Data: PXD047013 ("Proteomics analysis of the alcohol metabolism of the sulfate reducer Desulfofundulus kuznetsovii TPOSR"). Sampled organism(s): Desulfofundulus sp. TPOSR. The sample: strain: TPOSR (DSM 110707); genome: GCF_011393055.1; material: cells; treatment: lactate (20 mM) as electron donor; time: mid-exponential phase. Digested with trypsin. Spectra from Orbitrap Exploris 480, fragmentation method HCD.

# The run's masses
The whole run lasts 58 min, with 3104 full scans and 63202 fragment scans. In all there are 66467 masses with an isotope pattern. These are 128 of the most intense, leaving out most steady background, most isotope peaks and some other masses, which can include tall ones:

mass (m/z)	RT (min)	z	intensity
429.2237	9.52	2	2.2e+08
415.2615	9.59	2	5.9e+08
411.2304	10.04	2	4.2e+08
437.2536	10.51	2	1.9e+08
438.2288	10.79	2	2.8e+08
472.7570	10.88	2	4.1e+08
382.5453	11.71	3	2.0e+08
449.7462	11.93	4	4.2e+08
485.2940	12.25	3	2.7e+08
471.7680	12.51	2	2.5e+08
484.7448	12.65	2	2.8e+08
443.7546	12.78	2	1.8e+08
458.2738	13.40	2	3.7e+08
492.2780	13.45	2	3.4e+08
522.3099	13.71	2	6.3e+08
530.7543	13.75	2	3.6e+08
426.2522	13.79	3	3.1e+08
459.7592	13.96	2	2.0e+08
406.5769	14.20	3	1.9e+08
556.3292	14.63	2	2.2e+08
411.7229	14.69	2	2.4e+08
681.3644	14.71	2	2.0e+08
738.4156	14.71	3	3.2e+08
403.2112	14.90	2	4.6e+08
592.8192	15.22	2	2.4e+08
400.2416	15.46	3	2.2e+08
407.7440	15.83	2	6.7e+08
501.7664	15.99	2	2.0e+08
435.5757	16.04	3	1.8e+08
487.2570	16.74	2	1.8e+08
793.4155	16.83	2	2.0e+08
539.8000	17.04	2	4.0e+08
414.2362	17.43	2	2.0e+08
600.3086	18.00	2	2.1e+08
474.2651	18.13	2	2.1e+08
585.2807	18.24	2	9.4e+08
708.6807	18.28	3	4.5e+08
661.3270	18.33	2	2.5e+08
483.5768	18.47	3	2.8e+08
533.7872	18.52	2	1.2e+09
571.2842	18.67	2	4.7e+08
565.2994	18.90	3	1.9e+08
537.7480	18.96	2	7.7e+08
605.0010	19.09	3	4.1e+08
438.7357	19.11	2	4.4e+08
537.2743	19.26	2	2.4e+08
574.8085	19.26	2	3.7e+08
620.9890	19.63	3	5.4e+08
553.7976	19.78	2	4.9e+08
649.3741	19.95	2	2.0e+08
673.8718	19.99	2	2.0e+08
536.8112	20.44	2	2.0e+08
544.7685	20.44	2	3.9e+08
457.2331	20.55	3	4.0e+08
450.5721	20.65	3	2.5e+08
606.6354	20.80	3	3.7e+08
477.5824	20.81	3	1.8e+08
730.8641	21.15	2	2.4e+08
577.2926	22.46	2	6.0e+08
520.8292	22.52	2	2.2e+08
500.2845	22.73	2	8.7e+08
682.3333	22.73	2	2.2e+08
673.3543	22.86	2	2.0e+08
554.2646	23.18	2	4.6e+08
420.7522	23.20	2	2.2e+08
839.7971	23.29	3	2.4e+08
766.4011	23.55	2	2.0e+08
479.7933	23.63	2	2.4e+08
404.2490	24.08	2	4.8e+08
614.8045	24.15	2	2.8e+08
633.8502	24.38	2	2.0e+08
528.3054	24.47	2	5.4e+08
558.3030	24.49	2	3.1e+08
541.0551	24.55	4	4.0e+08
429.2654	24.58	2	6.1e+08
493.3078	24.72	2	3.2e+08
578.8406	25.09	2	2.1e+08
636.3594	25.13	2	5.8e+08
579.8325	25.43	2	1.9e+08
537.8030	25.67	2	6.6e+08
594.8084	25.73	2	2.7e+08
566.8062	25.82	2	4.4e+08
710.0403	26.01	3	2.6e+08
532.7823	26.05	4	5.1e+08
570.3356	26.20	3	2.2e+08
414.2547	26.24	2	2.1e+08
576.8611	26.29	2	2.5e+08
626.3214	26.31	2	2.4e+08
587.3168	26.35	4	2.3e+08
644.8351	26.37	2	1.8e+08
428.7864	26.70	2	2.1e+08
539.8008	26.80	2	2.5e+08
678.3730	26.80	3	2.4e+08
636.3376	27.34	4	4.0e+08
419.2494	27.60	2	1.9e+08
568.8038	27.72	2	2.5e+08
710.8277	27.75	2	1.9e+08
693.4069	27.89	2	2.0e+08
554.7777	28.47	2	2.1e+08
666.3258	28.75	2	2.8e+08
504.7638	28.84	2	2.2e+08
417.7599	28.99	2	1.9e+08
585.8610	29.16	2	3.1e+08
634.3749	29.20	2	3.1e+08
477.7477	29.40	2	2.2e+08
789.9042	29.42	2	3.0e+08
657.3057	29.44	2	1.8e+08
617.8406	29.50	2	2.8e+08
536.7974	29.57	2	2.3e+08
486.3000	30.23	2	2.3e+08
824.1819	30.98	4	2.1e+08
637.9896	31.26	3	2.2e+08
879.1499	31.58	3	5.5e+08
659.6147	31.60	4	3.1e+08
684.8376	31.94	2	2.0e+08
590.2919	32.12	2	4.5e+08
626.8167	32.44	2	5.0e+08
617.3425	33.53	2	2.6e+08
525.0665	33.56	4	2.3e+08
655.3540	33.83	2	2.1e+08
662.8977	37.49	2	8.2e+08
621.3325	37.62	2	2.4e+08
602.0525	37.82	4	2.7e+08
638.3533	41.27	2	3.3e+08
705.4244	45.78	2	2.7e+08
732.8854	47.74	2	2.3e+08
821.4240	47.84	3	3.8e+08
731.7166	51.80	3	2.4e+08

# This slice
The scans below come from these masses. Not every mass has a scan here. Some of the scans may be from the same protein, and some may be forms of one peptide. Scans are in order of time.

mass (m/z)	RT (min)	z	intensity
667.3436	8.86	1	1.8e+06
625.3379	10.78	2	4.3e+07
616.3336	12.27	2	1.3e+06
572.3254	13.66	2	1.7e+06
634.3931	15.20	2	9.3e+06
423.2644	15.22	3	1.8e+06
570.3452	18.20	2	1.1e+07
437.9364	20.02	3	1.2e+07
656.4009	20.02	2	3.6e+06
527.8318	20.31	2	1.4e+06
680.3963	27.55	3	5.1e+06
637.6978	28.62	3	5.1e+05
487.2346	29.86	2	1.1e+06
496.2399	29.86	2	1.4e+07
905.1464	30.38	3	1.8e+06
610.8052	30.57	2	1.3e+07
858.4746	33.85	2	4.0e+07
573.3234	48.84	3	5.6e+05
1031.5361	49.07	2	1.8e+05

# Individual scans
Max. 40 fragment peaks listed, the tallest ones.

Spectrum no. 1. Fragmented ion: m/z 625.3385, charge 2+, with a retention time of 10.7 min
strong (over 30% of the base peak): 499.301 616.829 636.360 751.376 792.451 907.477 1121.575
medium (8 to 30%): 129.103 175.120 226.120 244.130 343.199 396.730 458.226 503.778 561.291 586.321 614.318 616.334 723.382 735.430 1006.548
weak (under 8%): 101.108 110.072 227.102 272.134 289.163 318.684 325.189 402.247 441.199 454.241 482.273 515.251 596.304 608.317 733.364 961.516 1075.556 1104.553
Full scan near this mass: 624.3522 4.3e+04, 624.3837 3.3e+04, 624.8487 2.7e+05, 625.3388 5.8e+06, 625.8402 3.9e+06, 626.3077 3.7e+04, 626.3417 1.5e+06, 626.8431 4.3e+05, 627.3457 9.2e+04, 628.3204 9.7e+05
Best match: KDVDGVHPINR, probability 99%
Source protein: Bifunctional protein FolD (folD, A0A1M6I5N1, Desulfofundulus thermosubterraneus)
Ion assignments: 175.120 (y(1)); 289.163 (y(2)); 402.247 (y(3)); 499.301 (y(4)); 636.360 (y(5)); 318.684 (y(5)++); 735.430 (y(6)); 792.451 (y(7)); 396.730 (y(7)++); 907.477 (y(8)); 454.241 (y(8)++); 1006.548 (y(9)); 503.778 (y(9)++); 1121.575 (y(10)); 561.291 (y(10)++); 244.130 (b(2)); 343.199 (b(3)); 458.226 (b(4)); 515.251 (b(5)); 614.318 (b(6)); 751.376 (b(7)); 961.516 (b(9)); 1075.556 (b(10)); 272.134 (y(2)-NH3); 482.273 (y(4)-NH3); 1104.553 (y(10)-NH3); 226.120 (b(2)-H2O); 227.102 (b(2)-NH3); 325.189 (b(3)-H2O); 441.199 (b(4)-NH3); 596.304 (b(6)-H2O); 733.364 (b(7)-H2O); 101.108 (a(1)); 586.321 (a(6)); 723.382 (a(7)); 616.334 (p-H2O++); 616.829 (p-NH3++); 110.072 (H immonium)

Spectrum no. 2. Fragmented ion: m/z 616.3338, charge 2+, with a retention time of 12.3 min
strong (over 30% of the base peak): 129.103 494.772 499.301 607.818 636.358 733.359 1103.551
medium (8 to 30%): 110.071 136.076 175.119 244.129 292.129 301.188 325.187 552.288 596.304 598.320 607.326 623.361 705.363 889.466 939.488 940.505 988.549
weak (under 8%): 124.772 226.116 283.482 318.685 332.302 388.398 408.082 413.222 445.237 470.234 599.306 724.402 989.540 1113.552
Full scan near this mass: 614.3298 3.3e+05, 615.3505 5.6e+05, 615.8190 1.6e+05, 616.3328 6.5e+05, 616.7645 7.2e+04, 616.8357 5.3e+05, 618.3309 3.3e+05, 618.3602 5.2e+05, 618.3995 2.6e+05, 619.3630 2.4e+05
Compared with scan 1, the neutral mass is about 18.01 Da lighter. Shared peaks include that scan's b(2), y(1), y(4), y(5) and y(5)++. Moved by the same mass, divided by the ion's charge: that scan's b(6) to 596.304, b(7) to 733.359, y(8) to 889.466, y(8)++ to 445.237, y(9) to 988.549.
Best match: KDVD[-18.0106]GVHPINR, probability 85% / none of these, probability 15%
Source protein: Bifunctional protein FolD (folD, A0A1M6I5N1, Desulfofundulus thermosubterraneus)
Ion assignments: 175.119 (y(1)); 499.301 (y(4)); 636.358 (y(5)); 318.685 (y(5)++); 889.466 (y(8)); 445.237 (y(8)++); 988.549 (y(9)); 494.772 (y(9)++); 1103.551 (y(10)); 552.288 (y(10)++); 244.129 (b(2)); 596.304 (b(6)); 733.359 (b(7)); 226.116 (b(2)-H2O); 325.187 (b(3)-H2O); 607.326 (p-H2O++); 607.818 (p-NH3++); 110.071 (H immonium)

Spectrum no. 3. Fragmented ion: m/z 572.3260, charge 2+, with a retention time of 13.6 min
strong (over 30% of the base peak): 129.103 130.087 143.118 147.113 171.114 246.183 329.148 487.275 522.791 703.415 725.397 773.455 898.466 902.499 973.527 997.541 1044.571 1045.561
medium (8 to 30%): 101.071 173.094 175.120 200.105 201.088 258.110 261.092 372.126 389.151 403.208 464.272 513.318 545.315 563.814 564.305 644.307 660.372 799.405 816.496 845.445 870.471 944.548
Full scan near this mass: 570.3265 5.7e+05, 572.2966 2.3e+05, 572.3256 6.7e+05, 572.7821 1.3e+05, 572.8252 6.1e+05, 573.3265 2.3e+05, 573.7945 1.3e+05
Best match: VAAEIREEVK, probability 99%
Source protein: Bifunctional protein FolD (folD, A0A1M6I5N1, Desulfofundulus thermosubterraneus)
Ion assignments: 147.113 (y(1)); 246.183 (y(2)); 660.372 (y(5)); 773.455 (y(6)); 902.499 (y(7)); 973.527 (y(8)); 487.275 (y(8)++); 1044.571 (y(9)); 522.791 (y(9)++); 171.114 (b(2)); 898.466 (b(8)); 997.541 (b(9)); 129.103 (y(1)-H2O); 130.087 (y(1)-NH3); 143.118 (a(2)); 870.471 (a(8)); 563.814 (p-NH3++); 173.094 (AE-CO internal); 201.088 (AE internal)

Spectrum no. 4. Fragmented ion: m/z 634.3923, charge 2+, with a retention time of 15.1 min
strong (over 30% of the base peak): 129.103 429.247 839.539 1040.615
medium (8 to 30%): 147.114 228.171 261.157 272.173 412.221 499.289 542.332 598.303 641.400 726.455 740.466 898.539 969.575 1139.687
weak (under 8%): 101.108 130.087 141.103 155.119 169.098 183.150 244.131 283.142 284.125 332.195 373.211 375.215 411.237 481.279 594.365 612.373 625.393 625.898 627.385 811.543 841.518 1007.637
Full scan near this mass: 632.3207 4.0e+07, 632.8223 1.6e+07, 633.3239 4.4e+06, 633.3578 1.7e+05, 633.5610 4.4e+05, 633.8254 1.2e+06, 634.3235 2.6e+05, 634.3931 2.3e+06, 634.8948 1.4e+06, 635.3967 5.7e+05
Best match: KVAAGTVVIPANK, probability 99%
Source protein: Phosphomethylpyrimidine synthase (thiC, A0A1M6JLY2, Desulfofundulus thermosubterraneus)
Ion assignments: 147.114 (y(1)); 261.157 (y(2)); 332.195 (y(3)); 429.247 (y(4)); 542.332 (y(5)); 641.400 (y(6)); 740.466 (y(7)); 841.518 (y(8)); 898.539 (y(9)); 969.575 (y(10)); 1040.615 (y(11)); 1139.687 (y(12)); 228.171 (b(2)); 627.385 (b(7)); 726.455 (b(8)); 839.539 (b(9)); 1007.637 (b(11)); 129.103 (y(1)-H2O); 130.087 (y(1)-NH3); 244.131 (y(2)-NH3); 411.237 (y(4)-H2O); 412.221 (y(4)-NH3); 101.108 (a(1)); 811.543 (a(9)); 625.393 (p-H2O++); 141.103 (PA-CO internal); 169.098 (PA internal); 283.142 (PAN internal); 625.898 (p-H2O++ isotope)

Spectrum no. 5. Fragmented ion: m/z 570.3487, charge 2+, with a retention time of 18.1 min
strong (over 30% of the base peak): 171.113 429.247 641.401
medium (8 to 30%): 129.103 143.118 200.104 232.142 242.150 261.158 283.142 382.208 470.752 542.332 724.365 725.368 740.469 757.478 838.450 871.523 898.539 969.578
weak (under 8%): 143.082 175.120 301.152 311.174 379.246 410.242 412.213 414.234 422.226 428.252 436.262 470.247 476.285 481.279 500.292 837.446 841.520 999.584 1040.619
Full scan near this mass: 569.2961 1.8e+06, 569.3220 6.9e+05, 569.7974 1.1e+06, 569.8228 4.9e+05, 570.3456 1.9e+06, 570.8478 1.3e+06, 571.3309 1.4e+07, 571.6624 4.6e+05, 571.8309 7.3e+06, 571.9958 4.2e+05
Relative to scan 4, this peptide measures about 128.09 Da lighter. Recurring here: that scan's y(4), y(5), y(6), y(7), y(8), y(9), y(10) and y(11).
Best match: VAAGTVVIPANK, probability 90%
Source protein: Phosphomethylpyrimidine synthase (thiC, A0A1M6JLY2, Desulfofundulus thermosubterraneus)
Ion assignments: 261.158 (y(2)); 429.247 (y(4)); 542.332 (y(5)); 641.401 (y(6)); 740.469 (y(7)); 841.520 (y(8)); 898.539 (y(9)); 969.578 (y(10)); 1040.619 (y(11)); 171.113 (b(2)); 242.150 (b(3)); 129.103 (y(1)-H2O); 476.285 (y(10)-H2O++); 382.208 (b(5)-H2O); 481.279 (b(6)-H2O); 143.118 (a(2)); 143.082 (AA internal); 200.104 (AAG internal); 283.142 (PAN internal)
Looks chimeric with: DGKITLYDGR, charge 2, m/z 569.30; its peaks: 175.120 (y(1)); 232.142 (y(2)); 301.152 (b(3)); 414.234 (b(4)); 724.365 (y(6)); 837.446 (y(7))

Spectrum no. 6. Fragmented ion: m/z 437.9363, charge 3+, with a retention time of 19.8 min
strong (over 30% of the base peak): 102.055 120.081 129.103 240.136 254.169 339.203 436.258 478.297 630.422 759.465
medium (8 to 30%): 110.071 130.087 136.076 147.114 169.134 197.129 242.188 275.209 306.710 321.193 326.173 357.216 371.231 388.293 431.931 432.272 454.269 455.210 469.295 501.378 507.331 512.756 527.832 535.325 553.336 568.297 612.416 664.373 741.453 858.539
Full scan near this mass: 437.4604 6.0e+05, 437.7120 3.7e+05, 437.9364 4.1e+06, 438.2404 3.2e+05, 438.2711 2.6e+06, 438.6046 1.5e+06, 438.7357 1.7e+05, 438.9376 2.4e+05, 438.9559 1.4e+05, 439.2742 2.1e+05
Best match: EKVPVEEILKK, probability 99%
Source protein: Phosphomethylpyrimidine synthase (thiC, A0A1M6JLY2, Desulfofundulus thermosubterraneus)
Ion assignments: 147.114 (y(1)); 275.209 (y(2)); 388.293 (y(3)); 501.378 (y(4)); 630.422 (y(5)); 759.465 (y(6)); 858.539 (y(7)); 478.297 (y(8)++); 527.832 (y(9)++); 357.216 (b(3)); 454.269 (b(4)); 553.336 (b(5)); 129.103 (y(1)-H2O); 130.087 (y(1)-NH3); 612.416 (y(5)-H2O); 306.710 (y(5)-H2O++); 741.453 (y(6)-H2O); 371.231 (y(6)-H2O++); 469.295 (y(8)-H2O++); 240.136 (b(2)-H2O); 339.203 (b(3)-H2O); 436.258 (b(4)-H2O); 535.325 (b(5)-H2O); 664.373 (b(6)-H2O); 102.055 (a(1)); 431.931 (p-H2O+++); 169.134 (VP-CO internal); 197.129 (VP internal); 242.188 (LK internal); 326.173 (PVE internal); 568.297 (PVEEI internal)

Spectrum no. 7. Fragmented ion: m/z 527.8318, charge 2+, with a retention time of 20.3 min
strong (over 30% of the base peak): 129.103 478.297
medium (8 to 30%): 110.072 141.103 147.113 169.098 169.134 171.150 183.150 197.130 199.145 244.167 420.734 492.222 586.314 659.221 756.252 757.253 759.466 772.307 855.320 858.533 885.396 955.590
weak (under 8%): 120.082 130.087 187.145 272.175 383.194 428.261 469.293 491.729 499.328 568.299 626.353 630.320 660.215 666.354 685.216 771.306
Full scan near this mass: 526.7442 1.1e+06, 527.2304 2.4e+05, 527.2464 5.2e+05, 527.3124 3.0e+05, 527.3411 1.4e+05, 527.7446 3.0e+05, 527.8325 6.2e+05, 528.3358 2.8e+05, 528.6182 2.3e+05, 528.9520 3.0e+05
Relative to scan 6, this peptide measures about 257.14 Da lighter. Shared peaks include scan 6's y(1), y(6), y(7) and y(8)++. Moved by the same mass: scan 6's b(4) to 197.130 (b(2) here).
Best match: VPVEEILKK, probability 99%
Source protein: Phosphomethylpyrimidine synthase (thiC, A0A1M6JLY2, Desulfofundulus thermosubterraneus)
Ion assignments: 147.113 (y(1)); 759.466 (y(6)); 858.533 (y(7)); 955.590 (y(8)); 478.297 (y(8)++); 197.130 (b(2)); 129.103 (y(1)-H2O); 130.087 (y(1)-NH3); 469.293 (y(8)-H2O++); 169.134 (a(2)); 568.299 (PVEEI internal)

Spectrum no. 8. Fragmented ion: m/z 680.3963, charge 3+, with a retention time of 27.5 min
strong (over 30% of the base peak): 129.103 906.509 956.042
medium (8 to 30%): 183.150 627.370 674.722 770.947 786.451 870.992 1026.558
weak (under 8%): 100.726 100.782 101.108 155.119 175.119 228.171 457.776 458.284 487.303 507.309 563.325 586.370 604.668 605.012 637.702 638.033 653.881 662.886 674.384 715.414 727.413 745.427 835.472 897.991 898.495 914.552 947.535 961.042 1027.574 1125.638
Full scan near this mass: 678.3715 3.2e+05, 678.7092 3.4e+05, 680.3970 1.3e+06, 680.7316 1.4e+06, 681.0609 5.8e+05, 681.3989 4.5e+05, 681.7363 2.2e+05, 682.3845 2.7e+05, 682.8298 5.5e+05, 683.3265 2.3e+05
Best match: KVAAEIREEVKAEVAQLR, probability 99%
Source protein: Bifunctional protein FolD (folD, A0A1M6I5N1, Desulfofundulus thermosubterraneus)
Ion assignments: 175.119 (y(1)); 487.303 (y(4)); 586.370 (y(5)); 715.414 (y(6)); 786.451 (y(7)); 914.552 (y(8)); 457.776 (y(8)++); 507.309 (y(9)++); 770.947 (y(13)++); 835.472 (y(14)++); 870.992 (y(15)++); 906.509 (y(16)++); 956.042 (y(17)++); 637.702 (y(17)+++); 228.171 (b(2)); 1026.558 (b(9)); 1125.638 (b(10)); 563.325 (b(10)++); 627.370 (b(11)++); 662.886 (b(12)++); 727.413 (b(13)++); 897.991 (y(16)-NH3++); 947.535 (y(17)-NH3++); 653.881 (b(12)-H2O++); 101.108 (a(1)); 674.384 (p-H2O+++); 674.722 (p-NH3+++); 638.033 (y(17)+++ isotope); 898.495 (y(16)-NH3++ isotope)

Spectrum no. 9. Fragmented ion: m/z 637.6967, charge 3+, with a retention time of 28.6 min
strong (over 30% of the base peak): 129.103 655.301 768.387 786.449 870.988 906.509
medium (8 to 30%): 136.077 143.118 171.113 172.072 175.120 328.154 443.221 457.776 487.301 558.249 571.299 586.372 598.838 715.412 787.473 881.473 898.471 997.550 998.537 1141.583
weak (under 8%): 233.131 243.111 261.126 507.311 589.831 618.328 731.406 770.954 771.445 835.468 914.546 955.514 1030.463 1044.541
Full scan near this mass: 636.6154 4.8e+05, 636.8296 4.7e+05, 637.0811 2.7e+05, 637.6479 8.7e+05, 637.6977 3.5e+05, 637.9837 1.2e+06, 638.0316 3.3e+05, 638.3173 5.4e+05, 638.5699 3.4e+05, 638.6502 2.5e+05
Against scan 8, the neutral mass is about 128.10 Da lighter. The peaks in common include that scan's y(7), y(8), y(8)++, y(9)++, y(13)++, y(14)++, y(15)++ and y(16)++. Shifted by that mass, divided by the ion's charge: scan 8's b(9) to 898.471 (b(8) here), b(12)++ to 598.838 (b(11)++ here).
Best match: VAAEIREEVKAEVAQLR, probability 99%
Source protein: Bifunctional protein FolD (folD, A0A1M6I5N1, Desulfofundulus thermosubterraneus)
Ion assignments: 175.120 (y(1)); 487.301 (y(4)); 586.372 (y(5)); 715.412 (y(6)); 786.449 (y(7)); 914.546 (y(8)); 457.776 (y(8)++); 507.311 (y(9)++); 770.954 (y(13)++); 835.468 (y(14)++); 870.988 (y(15)++); 906.509 (y(16)++); 171.113 (b(2)); 898.471 (b(8)); 598.838 (b(11)++); 589.831 (b(11)-H2O++); 143.118 (a(2))
Looks chimeric with: GNLNQAGDPYLLPDMHR, charge 3, m/z 637.65; its peaks: 172.072 (b(2)); 443.221 (y(3)); 558.249 (y(4)); 655.301 (y(5)); 768.387 (y(6)); 881.473 (y(7)); 1030.463 (b(10)); 1044.541 (y(8)); 1141.583 (y(9))

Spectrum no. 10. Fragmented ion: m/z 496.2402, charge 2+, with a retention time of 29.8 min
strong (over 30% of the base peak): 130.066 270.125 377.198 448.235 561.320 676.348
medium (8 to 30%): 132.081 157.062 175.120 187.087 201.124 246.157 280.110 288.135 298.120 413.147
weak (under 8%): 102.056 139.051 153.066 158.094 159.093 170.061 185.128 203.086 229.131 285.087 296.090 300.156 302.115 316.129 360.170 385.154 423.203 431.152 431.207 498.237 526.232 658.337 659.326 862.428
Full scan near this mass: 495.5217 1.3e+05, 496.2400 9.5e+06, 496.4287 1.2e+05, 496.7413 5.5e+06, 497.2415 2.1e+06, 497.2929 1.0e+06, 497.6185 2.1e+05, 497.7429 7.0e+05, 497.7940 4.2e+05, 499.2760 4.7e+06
Best match: EWDLAMAR, probability 99%
Source protein: Phosphomethylpyrimidine synthase (thiC, A0A1M6JLY2, Desulfofundulus thermosubterraneus)
Ion assignments: 175.120 (y(1)); 246.157 (y(2)); 377.198 (y(3)); 448.235 (y(4)); 561.320 (y(5)); 676.348 (y(6)); 862.428 (y(7)); 316.129 (b(2)); 158.094 (y(1)-NH3); 229.131 (y(2)-NH3); 360.170 (y(3)-NH3); 431.207 (y(4)-NH3); 658.337 (y(6)-H2O); 659.326 (y(6)-NH3); 423.203 (y(7)-NH3++); 298.120 (b(2)-H2O); 413.147 (b(3)-H2O); 526.232 (b(4)-H2O); 102.056 (a(1)); 288.135 (a(2)); 185.128 (LA internal); 203.086 (AM internal); 300.156 (DLA internal); 302.115 (WD internal); 159.093 (W immonium)

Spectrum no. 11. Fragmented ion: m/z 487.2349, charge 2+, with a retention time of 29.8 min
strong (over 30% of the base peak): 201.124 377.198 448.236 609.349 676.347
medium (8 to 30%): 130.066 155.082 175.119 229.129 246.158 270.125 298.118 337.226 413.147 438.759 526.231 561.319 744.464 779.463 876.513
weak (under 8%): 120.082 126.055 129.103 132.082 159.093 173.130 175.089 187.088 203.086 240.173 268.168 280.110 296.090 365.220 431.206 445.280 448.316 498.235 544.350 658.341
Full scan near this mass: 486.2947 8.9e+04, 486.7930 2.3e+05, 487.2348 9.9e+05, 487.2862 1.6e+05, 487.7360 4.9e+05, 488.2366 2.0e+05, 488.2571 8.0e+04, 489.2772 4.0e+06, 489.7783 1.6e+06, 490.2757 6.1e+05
Against scan 10, this peptide measures about 18.01 Da lighter. The peaks in common include scan 10's y(1), y(2), y(3), y(4), y(5) and y(6). Moved by the same mass: that scan's b(2) to 298.118.
Best match: [-18.0106]-EWDLAMAR, probability 75% / none of these, probability 25%
Source protein: Phosphomethylpyrimidine synthase (thiC, A0A1M6JLY2, Desulfofundulus thermosubterraneus), if the peptide is right
Ion assignments: 175.119 (y(1)); 246.158 (y(2)); 377.198 (y(3)); 448.236 (y(4)); 561.319 (y(5)); 676.347 (y(6)); 298.118 (b(2)); 413.147 (b(3)); 526.231 (b(4)); 229.129 (y(2)-NH3); 431.206 (y(4)-NH3); 658.341 (y(6)-H2O); 280.110 (b(2)-H2O); 270.125 (a(2)); 498.235 (a(4)); 175.089 (AM-CO internal); 203.086 (AM internal); 159.093 (W immonium)

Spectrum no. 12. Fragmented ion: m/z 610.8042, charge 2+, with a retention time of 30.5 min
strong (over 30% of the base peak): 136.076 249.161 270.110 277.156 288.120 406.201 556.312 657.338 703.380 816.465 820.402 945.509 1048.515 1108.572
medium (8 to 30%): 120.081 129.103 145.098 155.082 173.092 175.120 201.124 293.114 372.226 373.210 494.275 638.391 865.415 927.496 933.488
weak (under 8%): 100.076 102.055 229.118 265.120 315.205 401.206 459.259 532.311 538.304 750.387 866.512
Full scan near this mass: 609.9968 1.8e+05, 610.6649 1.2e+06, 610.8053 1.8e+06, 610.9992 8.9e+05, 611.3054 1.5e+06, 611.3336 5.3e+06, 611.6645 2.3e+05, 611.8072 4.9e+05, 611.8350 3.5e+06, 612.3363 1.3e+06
Best match: ATDLYYTFAR, probability 99%
Source protein: Protein translocase subunit SecA (secA, A0A1M6BYY3, Desulfofundulus thermosubterraneus)
Ion assignments: 175.120 (y(1)); 494.275 (y(4)); 657.338 (y(5)); 820.402 (y(6)); 933.488 (y(7)); 1048.515 (y(8)); 173.092 (b(2)); 288.120 (b(3)); 401.206 (b(4)); 155.082 (b(2)-H2O); 270.110 (b(3)-H2O); 145.098 (a(2)); 373.210 (a(4)); 201.124 (DL-CO internal); 229.118 (DL internal); 265.120 (YT internal); 120.081 (F immonium); 136.076 (Y immonium)
Looks chimeric with: IYELFPSGPAK, charge 2, m/z 611.33; its peaks: 277.156 (b(2)); 315.205 (y(3)); 372.226 (y(4)); 406.201 (b(3)); 459.259 (y(5)); 556.312 (y(6)); 703.380 (y(7)); 816.465 (y(8)); 945.509 (y(9)); 1108.572 (y(10))

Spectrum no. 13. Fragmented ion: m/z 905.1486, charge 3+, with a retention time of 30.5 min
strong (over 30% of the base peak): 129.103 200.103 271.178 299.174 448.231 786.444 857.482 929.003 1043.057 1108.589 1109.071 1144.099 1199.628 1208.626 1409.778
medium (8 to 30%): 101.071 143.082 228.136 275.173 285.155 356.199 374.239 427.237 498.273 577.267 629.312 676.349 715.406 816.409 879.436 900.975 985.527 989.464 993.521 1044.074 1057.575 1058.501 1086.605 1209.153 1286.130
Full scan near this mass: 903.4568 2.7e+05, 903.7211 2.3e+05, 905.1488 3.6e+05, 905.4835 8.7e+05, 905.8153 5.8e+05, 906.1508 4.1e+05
Best match: AAGVQAMVEGPGHVPLDQVAANVQVQK, probability 99%
Source protein: Phosphomethylpyrimidine synthase (thiC, A0A1M6JLY2, Desulfofundulus thermosubterraneus)
Ion assignments: 275.173 (y(2)); 374.239 (y(3)); 715.406 (y(6)); 786.444 (y(7)); 857.482 (y(8)); 1199.628 (y(11)); 1409.778 (y(13)); 929.003 (y(18)++); 993.521 (y(19)++); 1043.057 (y(20)++); 1108.589 (y(21)++); 1144.099 (y(22)++); 143.082 (b(2)); 200.103 (b(3)); 299.174 (b(4)); 427.237 (b(5)); 498.273 (b(6)); 629.312 (b(7)); 879.436 (b(18)++); 129.103 (y(1)-H2O); 271.178 (a(4)); 228.136 (VQ internal); 285.155 (GVQ internal); 101.071 (Q immonium)

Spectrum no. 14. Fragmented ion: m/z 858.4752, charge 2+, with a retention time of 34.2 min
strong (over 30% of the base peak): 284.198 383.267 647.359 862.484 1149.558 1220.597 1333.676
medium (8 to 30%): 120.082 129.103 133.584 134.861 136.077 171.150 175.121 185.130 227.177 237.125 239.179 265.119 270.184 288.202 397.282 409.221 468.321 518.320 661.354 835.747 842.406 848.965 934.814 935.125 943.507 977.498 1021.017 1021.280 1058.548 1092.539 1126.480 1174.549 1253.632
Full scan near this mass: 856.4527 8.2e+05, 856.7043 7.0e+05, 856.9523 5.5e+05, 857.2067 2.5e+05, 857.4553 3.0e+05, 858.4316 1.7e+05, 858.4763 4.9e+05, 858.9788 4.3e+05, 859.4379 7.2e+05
Best match: LAVVLAGDDPASVVYAR, probability 99%
Source protein: Bifunctional protein FolD (folD, A0A1M6I5N1, Desulfofundulus thermosubterraneus)
Ion assignments: 175.121 (y(1)); 409.221 (y(3)); 862.484 (y(8)); 1092.539 (y(10)); 1149.558 (y(11)); 1220.597 (y(12)); 1333.676 (y(13)); 185.130 (b(2)); 284.198 (b(3)); 383.267 (b(4)); 270.184 (AVV internal); 136.077 (Y immonium)

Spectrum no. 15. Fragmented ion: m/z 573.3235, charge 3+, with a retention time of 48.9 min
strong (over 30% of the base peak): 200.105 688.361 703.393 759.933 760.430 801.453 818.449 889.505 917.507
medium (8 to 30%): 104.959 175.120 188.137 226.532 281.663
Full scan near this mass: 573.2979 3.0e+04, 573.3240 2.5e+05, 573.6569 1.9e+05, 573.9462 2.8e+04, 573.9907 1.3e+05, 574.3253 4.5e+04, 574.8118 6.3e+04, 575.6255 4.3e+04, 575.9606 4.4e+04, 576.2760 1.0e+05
Best match: AQIQELIVLGELVDR and a sodium ion in place of a proton (+21.982 Da), position not fixed by the fragments, probability 40% / none of these, probability 60%
Source protein: Phosphomethylpyrimidine synthase (thiC, A0A1M6JLY2, Desulfofundulus thermosubterraneus), if the peptide is right
Ion assignments: 175.120 (y(1)); 688.361 (y(6)); 801.453 (y(7)); 703.393 (y(12)++); 759.933 (y(13)++); 200.105 (b(2)); 818.449 (b(7)); 917.507 (b(8)); 760.430 (y(13)++ isotope)

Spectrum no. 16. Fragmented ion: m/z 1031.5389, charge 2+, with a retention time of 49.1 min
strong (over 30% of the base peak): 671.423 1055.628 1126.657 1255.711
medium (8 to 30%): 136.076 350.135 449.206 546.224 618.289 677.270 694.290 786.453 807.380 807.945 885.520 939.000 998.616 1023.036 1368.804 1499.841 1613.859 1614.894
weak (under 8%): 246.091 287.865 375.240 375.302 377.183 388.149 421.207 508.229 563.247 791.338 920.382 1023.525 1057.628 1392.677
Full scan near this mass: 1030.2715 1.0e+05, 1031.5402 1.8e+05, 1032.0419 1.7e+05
Best match: TSQM[+15.9949]TELENLINDLIRR, probability 65% / none of these, probability 35%
Source protein: Small GTP-binding protein domain-containing protein (SAMN02745219_00067, A0A1M6A9Q4, Desulfofundulus thermosubterraneus), if the peptide is right
Ion assignments: 786.453 (y(6)); 1126.657 (y(9)); 1255.711 (y(10)); 1368.804 (y(11)); 1023.036 (p-NH3++)

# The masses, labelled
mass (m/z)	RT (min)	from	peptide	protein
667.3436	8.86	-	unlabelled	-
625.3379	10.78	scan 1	KDVDGVHPINR	folD
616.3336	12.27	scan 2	KDVD[-18.0106]GVHPINR	folD
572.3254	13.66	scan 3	VAAEIREEVK	folD
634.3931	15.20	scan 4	KVAAGTVVIPANK	thiC
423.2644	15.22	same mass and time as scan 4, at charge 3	KVAAGTVVIPANK	thiC
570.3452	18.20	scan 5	VAAGTVVIPANK	thiC
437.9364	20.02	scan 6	EKVPVEEILKK	thiC
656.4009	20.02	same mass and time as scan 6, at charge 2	EKVPVEEILKK	thiC
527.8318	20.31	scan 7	VPVEEILKK	thiC
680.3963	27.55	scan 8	KVAAEIREEVKAEVAQLR	folD
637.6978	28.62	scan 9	VAAEIREEVKAEVAQLR	folD
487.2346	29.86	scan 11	[-18.0106]-EWDLAMAR (uncertain)	thiC, if the peptide is right
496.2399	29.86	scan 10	EWDLAMAR	thiC
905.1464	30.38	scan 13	AAGVQAMVEGPGHVPLDQVAANVQVQK	thiC
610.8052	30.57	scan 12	ATDLYYTFAR	secA
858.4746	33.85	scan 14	LAVVLAGDDPASVVYAR	folD
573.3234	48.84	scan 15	AQIQELIVLGELVDR with a sodium ion in place of a proton (+21.982 Da) (unlocalised) (only a guess)	thiC, if the peptide is right
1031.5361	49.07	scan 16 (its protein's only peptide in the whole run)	TSQM[+15.9949]TELENLINDLIRR (uncertain)	Small GTP-binding protein domain-containing protein (A0A1M6A9Q4), if the peptide is right (rests on one peptide)

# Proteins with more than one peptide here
- Scans 1, 2, 3, 8, 9 and 14: 5 peptides of Bifunctional protein FolD (folD, A0A1M6I5N1, Desulfofundulus thermosubterraneus). These scans cover residues 10-27, 35-51 and 117-127 of its 283 residues.
- Scans 4, 5, 6, 7, 10 and 13: 6 peptides of Phosphomethylpyrimidine synthase (thiC, A0A1M6JLY2, Desulfofundulus thermosubterraneus). These scans cover residues 23-45, 257-283 and 367-374 of its 433 residues. Scans 11 and 15 may belong here too.